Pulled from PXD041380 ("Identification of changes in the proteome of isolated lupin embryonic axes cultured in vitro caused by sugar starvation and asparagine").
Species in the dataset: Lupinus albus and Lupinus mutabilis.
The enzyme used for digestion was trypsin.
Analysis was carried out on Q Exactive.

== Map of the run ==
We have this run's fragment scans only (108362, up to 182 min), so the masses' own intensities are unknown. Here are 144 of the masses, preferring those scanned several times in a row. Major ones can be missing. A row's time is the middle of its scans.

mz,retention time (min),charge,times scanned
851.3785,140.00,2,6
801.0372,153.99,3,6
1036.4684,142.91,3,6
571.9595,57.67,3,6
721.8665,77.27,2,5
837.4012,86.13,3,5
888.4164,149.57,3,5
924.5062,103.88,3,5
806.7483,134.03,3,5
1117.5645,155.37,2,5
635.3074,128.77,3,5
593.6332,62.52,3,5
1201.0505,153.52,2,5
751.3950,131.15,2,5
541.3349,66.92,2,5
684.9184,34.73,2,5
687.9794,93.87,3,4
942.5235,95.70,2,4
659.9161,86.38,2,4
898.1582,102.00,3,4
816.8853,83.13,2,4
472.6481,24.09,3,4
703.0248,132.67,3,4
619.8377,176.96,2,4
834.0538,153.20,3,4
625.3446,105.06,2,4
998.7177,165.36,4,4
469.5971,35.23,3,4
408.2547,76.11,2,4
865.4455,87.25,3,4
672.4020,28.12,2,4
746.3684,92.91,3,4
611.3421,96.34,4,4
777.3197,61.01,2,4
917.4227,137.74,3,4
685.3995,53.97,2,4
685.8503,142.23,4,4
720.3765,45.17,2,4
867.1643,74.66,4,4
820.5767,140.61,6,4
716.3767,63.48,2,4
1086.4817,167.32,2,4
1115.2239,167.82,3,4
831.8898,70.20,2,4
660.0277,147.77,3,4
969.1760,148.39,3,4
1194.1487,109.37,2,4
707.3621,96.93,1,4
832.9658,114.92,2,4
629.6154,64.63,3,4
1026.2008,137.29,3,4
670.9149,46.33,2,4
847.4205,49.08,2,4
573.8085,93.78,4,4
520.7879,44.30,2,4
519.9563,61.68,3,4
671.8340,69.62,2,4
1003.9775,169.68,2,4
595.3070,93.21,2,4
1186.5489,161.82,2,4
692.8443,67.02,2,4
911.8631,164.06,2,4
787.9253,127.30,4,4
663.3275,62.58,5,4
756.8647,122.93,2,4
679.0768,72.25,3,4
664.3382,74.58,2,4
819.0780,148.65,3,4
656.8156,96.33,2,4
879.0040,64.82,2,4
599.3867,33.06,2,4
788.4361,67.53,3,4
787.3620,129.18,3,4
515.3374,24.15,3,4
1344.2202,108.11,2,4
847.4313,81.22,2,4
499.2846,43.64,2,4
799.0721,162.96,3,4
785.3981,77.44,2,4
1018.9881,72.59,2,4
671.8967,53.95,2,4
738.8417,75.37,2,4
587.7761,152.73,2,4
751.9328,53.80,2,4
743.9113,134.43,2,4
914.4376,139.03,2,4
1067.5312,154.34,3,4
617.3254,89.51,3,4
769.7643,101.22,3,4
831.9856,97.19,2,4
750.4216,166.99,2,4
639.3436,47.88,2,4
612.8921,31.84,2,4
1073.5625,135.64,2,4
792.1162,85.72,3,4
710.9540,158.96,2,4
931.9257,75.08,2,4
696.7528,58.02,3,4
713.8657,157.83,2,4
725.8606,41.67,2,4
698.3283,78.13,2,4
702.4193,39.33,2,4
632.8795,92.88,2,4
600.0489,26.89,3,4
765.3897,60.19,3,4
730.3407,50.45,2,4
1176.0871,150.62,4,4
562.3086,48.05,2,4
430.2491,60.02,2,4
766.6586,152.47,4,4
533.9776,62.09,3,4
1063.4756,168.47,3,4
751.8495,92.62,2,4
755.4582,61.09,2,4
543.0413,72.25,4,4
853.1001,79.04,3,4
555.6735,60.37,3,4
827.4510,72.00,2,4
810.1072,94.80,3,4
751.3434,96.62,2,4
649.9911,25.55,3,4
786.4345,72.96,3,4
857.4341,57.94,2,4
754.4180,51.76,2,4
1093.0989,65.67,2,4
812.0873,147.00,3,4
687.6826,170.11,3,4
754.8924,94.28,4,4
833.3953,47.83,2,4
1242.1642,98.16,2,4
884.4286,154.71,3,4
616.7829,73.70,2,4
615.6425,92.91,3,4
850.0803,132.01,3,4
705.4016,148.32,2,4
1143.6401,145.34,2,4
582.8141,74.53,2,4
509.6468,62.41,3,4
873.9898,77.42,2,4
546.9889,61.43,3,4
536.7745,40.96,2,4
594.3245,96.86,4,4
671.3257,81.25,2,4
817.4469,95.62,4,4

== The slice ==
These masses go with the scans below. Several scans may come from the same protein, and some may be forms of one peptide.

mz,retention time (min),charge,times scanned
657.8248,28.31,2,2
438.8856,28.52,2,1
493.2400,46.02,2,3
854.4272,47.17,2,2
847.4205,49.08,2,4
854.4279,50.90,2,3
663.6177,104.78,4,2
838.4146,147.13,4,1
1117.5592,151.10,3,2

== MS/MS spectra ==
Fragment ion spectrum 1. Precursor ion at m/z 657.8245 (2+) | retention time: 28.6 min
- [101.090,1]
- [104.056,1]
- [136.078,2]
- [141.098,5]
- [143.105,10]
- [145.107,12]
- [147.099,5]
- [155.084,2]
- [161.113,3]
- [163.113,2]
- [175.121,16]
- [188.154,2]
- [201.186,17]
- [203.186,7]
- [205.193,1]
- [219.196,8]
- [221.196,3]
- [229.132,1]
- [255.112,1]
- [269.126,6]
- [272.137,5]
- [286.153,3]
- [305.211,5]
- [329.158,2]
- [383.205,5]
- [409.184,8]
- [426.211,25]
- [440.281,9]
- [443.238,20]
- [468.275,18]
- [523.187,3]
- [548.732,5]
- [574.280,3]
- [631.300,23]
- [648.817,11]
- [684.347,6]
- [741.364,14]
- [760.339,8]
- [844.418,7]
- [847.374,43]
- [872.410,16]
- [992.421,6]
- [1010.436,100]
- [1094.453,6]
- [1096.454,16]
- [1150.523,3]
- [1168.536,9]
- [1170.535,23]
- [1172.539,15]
Fragment ions:
y(1): 175.121
y(4): 443.238
y(5): 574.280
y(6): 631.300
y(7): 760.339
y(8): 847.374
b(1): 468.275
b(3): 684.347
b(4): 741.364
b(5): 872.410
y(2)-NH3: 272.137
y(3)-NH3: 329.158
y(4)-NH3: 426.211
a(1): 440.281
a(5): 844.418
p-H2O^2: 648.817
internal-PGN: 269.126
Imm-M: 104.056
Imm-Y: 136.078
whole tag: 305.211
Peptide call: (itraq8)-YSEGMPGNR
P(correct): 99%

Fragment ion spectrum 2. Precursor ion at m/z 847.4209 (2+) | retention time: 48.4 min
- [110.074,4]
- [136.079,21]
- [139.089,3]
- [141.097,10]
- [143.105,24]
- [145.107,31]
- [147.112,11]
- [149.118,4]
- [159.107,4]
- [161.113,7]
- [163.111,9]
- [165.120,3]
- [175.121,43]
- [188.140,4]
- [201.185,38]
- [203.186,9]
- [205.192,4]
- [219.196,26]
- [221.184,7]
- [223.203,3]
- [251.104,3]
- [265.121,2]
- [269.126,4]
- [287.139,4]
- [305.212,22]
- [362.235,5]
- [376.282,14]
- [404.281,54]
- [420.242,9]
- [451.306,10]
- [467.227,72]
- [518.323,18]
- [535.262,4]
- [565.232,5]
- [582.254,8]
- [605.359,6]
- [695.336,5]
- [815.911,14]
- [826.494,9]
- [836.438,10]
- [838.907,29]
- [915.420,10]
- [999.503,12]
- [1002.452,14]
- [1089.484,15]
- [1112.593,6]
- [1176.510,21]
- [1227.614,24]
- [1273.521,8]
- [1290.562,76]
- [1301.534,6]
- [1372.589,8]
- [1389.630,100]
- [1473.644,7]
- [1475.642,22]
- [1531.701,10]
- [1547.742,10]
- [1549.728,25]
Fragment ions:
y(1): 175.121
y(3): 467.227
y(4): 582.254
y(5): 695.336
y(7): 915.420
y(8): 1002.452
y(9): 1089.484
y(10): 1176.510
y(11): 1290.562
b(1): 404.281
b(2): 518.323
b(3): 605.359
b(6): 836.438
b(7): 999.503
b(8): 1112.593
b(9): 1227.614
y(2)-NH3: 287.139
y(4)-NH3: 565.232
y(11)-NH3: 1273.521
a(1): 376.282
p-NH3^2: 838.907
whole tag: 305.212
Peptide call: (itraq8)-VNSSSGYIDYER
P(correct): 99%

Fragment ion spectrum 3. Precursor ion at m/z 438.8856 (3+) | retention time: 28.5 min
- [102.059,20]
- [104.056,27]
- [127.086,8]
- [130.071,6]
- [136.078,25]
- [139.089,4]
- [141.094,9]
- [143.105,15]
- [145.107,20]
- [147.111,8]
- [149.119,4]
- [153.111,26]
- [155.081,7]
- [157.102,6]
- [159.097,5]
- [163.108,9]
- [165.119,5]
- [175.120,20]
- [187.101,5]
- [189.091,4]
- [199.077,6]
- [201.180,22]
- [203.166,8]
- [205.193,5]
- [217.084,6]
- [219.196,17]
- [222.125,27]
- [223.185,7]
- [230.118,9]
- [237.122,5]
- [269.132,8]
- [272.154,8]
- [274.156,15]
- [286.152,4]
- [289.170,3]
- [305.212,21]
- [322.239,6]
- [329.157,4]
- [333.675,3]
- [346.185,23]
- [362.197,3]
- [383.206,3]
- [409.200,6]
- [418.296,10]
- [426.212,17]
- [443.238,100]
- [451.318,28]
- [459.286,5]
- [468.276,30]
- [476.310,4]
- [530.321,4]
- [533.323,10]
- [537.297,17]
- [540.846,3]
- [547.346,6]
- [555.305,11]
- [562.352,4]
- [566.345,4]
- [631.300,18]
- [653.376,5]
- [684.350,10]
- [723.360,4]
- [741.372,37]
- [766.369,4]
The same neutral mass as scan 1, in a different charge state and at about the same time. Recurring here: that scan's b(1), b(3), b(4), y(1), y(4) and y(6).
Fragment ions:
y(1): 175.120
y(3): 346.185
y(4): 443.238
y(4)^2: 222.125
y(6): 631.300
b(1): 468.276
b(2): 555.305
b(3): 684.350
b(4): 741.372
y(3)-NH3: 329.157
y(4)-NH3: 426.212
b(2)-H2O: 537.297
b(4)-H2O: 723.360
internal-PG-CO: 127.086
internal-PG: 155.081
internal-SE: 217.084
Imm-M: 104.056
Imm-Y: 136.078
whole tag: 305.212
Peptide call: (itraq8)-YSEGMPGNR
P(correct): 99%

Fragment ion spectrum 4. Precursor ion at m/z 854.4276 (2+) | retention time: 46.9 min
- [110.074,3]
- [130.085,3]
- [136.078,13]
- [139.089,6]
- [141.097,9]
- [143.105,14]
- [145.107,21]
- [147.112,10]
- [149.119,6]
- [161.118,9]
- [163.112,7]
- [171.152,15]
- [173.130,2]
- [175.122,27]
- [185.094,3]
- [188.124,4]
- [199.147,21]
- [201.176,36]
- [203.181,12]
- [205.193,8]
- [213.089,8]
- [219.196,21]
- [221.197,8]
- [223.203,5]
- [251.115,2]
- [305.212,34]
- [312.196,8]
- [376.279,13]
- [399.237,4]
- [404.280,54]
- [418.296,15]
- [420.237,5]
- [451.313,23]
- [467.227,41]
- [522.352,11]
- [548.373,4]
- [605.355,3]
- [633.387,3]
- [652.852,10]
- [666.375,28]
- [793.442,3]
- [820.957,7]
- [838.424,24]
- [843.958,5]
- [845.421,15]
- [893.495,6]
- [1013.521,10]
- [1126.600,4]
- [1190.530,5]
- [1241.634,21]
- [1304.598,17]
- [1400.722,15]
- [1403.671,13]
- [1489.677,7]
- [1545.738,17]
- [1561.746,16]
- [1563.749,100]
Fragment ions:
y(1): 175.122
y(3): 467.227
y(10): 1190.530
y(11): 1304.598
b(1): 404.280
b(3): 605.355
b(5): 793.442
b(7): 1013.521
b(8): 1126.600
b(9): 1241.634
a(1): 376.279
p-H2O^2: 845.421
Imm-Y: 136.078
whole tag: 305.212
Peptide call: (itraq8)-VNSSTGYIDYER
P(correct): 99%

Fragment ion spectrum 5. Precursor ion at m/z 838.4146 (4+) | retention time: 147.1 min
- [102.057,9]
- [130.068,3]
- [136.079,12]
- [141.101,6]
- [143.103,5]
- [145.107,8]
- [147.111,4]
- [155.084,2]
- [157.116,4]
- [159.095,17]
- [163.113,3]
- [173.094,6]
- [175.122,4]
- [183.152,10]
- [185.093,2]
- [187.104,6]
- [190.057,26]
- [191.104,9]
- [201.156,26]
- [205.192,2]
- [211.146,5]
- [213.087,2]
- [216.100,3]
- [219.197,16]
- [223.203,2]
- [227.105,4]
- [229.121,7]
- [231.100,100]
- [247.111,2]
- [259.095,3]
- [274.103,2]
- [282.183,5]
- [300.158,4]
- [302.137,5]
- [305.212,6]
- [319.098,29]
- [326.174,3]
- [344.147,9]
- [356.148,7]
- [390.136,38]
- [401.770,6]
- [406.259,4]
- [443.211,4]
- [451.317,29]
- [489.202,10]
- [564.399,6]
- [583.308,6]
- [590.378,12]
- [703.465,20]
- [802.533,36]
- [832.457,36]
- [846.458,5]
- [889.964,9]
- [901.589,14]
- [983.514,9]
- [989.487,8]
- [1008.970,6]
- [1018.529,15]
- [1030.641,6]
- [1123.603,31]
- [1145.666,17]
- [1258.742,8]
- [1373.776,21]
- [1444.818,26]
Fragment ions:
y(1): 451.317
y(4): 846.458
y(11)^2: 832.457
y(12)^2: 889.964
y(15)^2: 1018.529
y(17)^2: 1123.603
b(2): 319.098
b(3): 390.136
b(4): 489.202
internal-PLA: 282.183
internal-EAV: 300.158
internal-SVD: 302.137
internal-PLASVD: 583.308
whole tag: 305.212
Peptide call: (ac)-M(ox)EAVSAWGNTPLASVDPEIHDLIEHEK(itraq8)
P(correct): 90%

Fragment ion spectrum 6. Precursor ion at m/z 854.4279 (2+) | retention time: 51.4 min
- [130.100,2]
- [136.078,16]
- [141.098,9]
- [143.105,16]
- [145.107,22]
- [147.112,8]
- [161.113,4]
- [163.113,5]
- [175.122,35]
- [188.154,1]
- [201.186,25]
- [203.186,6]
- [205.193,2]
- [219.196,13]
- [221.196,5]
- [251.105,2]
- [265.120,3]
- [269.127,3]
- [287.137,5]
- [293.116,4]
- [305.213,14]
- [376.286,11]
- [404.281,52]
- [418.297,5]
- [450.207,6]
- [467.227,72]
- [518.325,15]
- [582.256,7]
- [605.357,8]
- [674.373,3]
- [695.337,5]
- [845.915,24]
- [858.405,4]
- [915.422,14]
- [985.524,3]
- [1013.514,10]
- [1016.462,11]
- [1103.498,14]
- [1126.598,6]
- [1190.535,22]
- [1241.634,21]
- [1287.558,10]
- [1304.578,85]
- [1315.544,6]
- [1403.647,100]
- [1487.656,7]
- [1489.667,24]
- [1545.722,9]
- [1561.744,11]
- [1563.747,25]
The same precursor as scan 4, but 4 min later. Recurring here: that scan's b(3), b(7), b(8), b(9), y(1), y(3), y(10) and y(11).
Fragment ions:
y(1): 175.122
y(3): 467.227
y(4): 582.256
y(5): 695.337
y(6): 858.405
y(7): 915.422
y(8): 1016.462
y(9): 1103.498
y(10): 1190.535
y(11): 1304.578
b(1): 404.281
b(2): 518.325
b(3): 605.357
b(7): 1013.514
b(8): 1126.598
b(9): 1241.634
y(2)-NH3: 287.137
y(11)-NH3: 1287.558
b(4)-H2O: 674.373
a(1): 376.286
a(7): 985.524
p-NH3^2: 845.915
internal-YE-CO: 265.120
internal-YE: 293.116
Imm-Y: 136.078
whole tag: 305.213
Peptide call: (itraq8)-VNSSTGYIDYER
P(correct): 99%

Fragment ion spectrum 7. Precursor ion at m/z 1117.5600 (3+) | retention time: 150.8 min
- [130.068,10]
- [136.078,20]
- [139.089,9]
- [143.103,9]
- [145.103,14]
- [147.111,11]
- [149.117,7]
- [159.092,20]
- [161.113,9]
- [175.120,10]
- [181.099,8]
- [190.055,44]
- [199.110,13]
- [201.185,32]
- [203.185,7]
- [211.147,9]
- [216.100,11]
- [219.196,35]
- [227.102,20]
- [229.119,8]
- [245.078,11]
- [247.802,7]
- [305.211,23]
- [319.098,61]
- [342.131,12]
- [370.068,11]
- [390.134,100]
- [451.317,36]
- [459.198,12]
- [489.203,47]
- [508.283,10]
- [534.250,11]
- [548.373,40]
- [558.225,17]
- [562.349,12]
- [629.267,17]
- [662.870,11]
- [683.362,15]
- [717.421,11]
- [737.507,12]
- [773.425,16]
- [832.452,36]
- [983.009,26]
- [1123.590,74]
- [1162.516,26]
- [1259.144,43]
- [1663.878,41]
Same neutral mass as scan 5, in a different charge state, but 4 min later. Shared peaks include that scan's b(2), b(3), b(4), y(1), y(11)^2 and y(17)^2.
Fragment ions:
y(1): 451.317
y(3): 717.421
y(8)^2: 662.870
y(11): 1663.878
y(11)^2: 832.452
y(14)^2: 983.009
y(17)^2: 1123.590
b(1): 190.055
b(2): 319.098
b(3): 390.134
b(4): 489.203
y(2)-H2O: 562.349
b(5)-H2O: 558.225
b(6)-H2O: 629.267
internal-TP-H2O: 181.099
internal-TP: 199.110
internal-NT: 216.100
internal-PE: 227.102
internal-DL: 229.119
internal-DPE: 342.131
internal-WGNT: 459.198
Imm-W: 159.092
whole tag: 305.211
Peptide call: (ac)-M(ox)EAVSAWGNTPLASVDPEIHDLIEHEK(itraq8)
P(correct): 90%

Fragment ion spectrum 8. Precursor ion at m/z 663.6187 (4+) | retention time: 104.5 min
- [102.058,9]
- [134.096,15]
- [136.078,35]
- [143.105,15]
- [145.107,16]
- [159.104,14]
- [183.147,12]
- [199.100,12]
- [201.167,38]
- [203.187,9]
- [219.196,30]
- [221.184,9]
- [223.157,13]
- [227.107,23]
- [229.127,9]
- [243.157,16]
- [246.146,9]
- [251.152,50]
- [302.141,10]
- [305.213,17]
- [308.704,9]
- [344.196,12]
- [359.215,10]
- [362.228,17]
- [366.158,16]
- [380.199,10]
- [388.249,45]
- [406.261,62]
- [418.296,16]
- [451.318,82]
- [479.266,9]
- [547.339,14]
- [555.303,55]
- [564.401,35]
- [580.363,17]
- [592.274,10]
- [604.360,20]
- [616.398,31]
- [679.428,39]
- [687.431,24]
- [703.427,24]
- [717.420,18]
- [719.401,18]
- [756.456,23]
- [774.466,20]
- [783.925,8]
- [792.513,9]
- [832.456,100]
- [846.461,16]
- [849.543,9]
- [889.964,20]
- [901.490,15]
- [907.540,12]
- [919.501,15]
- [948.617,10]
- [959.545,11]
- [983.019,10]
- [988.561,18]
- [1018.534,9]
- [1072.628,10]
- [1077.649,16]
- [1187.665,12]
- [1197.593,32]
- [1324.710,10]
Against scan 5, this peptide measures about 699.18 Da lighter. Recurring here: that scan's y(1), y(4), y(11)^2, y(12)^2 and y(15)^2.
Fragment ions:
y(1): 451.318
y(2): 580.363
y(3): 717.420
y(3)^2: 359.215
y(4): 846.461
y(5): 959.545
y(6): 1072.628
y(7): 1187.665
y(8): 1324.710
y(9)^2: 719.401
y(10)^2: 783.925
y(11)^2: 832.456
y(11)^3: 555.303
y(12)^2: 889.964
y(14)^2: 983.019
y(15)^2: 1018.534
b(1): 406.261
b(3): 616.398
b(4): 687.431
b(5): 774.466
b(7): 988.561
b(5)-H2O: 756.456
internal-IH-CO: 223.157
internal-IH: 251.152
internal-PEIHD: 592.274
whole tag: 305.213
Peptide call: (itraq8)-TPLASVDPEIHDLIEHEK(itraq8)
P(correct): 99%

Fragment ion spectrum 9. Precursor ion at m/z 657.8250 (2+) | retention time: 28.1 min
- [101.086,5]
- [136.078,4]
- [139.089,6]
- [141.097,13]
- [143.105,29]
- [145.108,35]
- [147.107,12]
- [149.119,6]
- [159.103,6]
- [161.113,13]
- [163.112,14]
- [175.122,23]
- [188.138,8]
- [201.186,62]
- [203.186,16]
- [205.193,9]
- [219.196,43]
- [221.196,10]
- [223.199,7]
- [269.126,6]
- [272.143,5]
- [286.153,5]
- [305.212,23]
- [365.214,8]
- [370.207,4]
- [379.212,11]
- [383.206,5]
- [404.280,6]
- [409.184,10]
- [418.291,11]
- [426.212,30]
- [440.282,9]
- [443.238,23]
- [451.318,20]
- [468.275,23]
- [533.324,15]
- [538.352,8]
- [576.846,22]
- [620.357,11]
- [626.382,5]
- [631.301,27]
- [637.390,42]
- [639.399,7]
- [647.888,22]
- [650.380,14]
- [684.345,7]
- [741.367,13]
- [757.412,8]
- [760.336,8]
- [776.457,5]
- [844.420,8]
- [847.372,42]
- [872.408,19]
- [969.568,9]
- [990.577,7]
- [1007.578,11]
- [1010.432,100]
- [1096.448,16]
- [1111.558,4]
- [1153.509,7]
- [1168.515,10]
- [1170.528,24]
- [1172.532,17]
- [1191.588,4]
The same neutral mass as scan 3, at another charge and at about the same time. Recurring here: scan 3's b(1), b(3), b(4), y(1), y(4) and y(6).
Fragment ions:
y(1): 175.122
y(4): 443.238
y(6): 631.301
y(7): 760.336
y(8): 847.372
b(1): 468.275
b(3): 684.345
b(4): 741.367
b(5): 872.408
y(4)-NH3: 426.212
a(1): 440.282
a(5): 844.420
internal-PGN: 269.126
Imm-Y: 136.078
whole tag: 305.212
Peptide call: (itraq8)-YSEGMPGNR
P(correct): 99%
Probably co-isolated: (itraq8)-LDSHVYGDHTSK(itraq8) (3+), giving y(1) 451.318, b(2) 533.324, y(2) 538.352, b(3) 620.357, y(3) 639.399, b(4) 757.412, y(4) 776.457, b(8) 1191.588

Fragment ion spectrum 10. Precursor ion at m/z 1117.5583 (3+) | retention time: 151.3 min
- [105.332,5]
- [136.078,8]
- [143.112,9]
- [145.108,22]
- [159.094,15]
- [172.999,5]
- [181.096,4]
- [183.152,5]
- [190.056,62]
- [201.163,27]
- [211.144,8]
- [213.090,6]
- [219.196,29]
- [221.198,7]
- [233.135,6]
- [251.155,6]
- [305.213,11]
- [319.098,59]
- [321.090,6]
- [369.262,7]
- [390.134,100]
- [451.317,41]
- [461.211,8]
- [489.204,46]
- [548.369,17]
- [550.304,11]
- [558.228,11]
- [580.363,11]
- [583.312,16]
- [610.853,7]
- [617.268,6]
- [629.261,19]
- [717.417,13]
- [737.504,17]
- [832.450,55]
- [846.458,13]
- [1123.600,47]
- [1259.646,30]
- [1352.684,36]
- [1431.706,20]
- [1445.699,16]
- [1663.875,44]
Same precursor as scan 7. The peaks in common include that scan's b(2), b(3), b(4), y(1), y(3), y(11), y(11)^2 and y(17)^2.
Fragment ions:
y(1): 451.317
y(2): 580.363
y(3): 717.417
y(4): 846.458
y(11): 1663.875
y(11)^2: 832.450
y(17)^2: 1123.600
y(20)^2: 1259.646
y(21)^2: 1352.684
y(23)^2: 1431.706
b(1): 190.056
b(2): 319.098
b(3): 390.134
b(4): 489.204
b(5)-H2O: 558.228
b(6)-H2O: 629.261
internal-PL: 211.144
Imm-W: 159.094
whole tag: 305.213
Peptide call: (ac)-M(ox)EAVSAWGNTPLASVDPEIHDLIEHEK(itraq8)
P(correct): 90%

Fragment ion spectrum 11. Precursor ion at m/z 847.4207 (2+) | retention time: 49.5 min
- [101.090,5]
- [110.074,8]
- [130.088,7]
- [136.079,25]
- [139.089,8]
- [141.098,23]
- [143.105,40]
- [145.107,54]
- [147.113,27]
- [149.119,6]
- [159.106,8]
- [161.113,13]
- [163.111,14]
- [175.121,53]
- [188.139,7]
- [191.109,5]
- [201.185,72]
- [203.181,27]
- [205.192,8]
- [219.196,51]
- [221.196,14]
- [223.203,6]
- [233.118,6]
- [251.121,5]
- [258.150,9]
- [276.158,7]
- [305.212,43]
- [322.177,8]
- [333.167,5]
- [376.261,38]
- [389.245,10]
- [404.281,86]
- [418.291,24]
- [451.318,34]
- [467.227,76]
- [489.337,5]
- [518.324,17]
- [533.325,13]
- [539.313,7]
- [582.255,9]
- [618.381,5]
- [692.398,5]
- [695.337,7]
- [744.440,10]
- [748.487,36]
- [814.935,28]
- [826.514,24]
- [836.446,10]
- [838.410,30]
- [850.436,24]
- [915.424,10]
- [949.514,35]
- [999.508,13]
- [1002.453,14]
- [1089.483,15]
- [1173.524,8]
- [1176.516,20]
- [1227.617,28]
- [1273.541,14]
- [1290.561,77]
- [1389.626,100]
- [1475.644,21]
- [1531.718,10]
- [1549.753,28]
The same precursor as scan 2. The peaks in common include scan 2's y(3), y(4), y(5), y(7), y(8), y(9), y(10) and y(11).
Fragment ions:
y(1): 175.121
y(3): 467.227
y(4): 582.255
y(5): 695.337
y(7): 915.424
y(8): 1002.453
y(9): 1089.483
y(10): 1176.516
y(11): 1290.561
b(1): 404.281
b(2): 518.324
b(4): 692.398
b(6): 836.446
b(7): 999.508
b(9): 1227.617
y(11)-NH3: 1273.541
p-H2O^2: 838.410
whole tag: 305.212
Peptide call: (itraq8)-VNSSSGYIDYER
P(correct): 99%

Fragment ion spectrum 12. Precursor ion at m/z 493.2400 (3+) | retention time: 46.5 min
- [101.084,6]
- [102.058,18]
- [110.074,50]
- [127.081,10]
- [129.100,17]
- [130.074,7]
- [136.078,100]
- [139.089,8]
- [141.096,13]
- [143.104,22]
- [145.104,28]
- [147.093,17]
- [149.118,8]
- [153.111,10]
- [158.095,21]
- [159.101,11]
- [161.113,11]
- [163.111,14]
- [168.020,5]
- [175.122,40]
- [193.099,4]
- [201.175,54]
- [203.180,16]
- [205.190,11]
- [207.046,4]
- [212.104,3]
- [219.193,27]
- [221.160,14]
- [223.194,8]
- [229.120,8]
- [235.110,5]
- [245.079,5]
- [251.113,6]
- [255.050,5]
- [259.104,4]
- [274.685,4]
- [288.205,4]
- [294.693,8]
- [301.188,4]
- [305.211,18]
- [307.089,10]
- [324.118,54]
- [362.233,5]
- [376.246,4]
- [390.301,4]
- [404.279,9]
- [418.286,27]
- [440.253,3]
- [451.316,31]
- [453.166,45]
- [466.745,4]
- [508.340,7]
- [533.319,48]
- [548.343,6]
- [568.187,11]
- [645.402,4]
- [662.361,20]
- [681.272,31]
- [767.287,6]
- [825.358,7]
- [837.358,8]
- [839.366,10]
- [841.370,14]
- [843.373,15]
Fragment ions: no ion series assigned
Peptide call: no confident match

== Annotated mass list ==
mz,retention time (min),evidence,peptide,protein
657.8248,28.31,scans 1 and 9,(itraq8)-YSEGMPGNR,Serine hydroxymethyltransferase (A0A6A4Q289)
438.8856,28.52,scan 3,(itraq8)-YSEGMPGNR,Serine hydroxymethyltransferase (A0A6A4Q289)
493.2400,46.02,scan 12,not assigned,-
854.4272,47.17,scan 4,(itraq8)-VNSSTGYIDYER,Serine hydroxymethyltransferase (A0A6A4Q289)
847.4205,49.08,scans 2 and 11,(itraq8)-VNSSSGYIDYER,a variant or close relative of Serine hydroxymethyltransferase (A0A6A4Q289)
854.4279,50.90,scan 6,(itraq8)-VNSSTGYIDYER,Serine hydroxymethyltransferase (A0A6A4Q289)
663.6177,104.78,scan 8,(itraq8)-TPLASVDPEIHDLIEHEK(itraq8),Serine hydroxymethyltransferase (A0A6A4Q289)
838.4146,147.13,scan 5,(ac)-M(ox)EAVSAWGNTPLASVDPEIHDLIEHEK(itraq8),Serine hydroxymethyltransferase (A0A6A4Q289)
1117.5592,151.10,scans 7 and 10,(ac)-M(ox)EAVSAWGNTPLASVDPEIHDLIEHEK(itraq8),Serine hydroxymethyltransferase (A0A6A4Q289)

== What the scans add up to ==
- Scans 1, 2, 3, 4, 5, 6, 7, 8, 9, 10 and 11: 5 peptides of Serine hydroxymethyltransferase (Lalb_Chr08g0230451, A0A6A4Q289, Lupinus albus) or of its close relatives.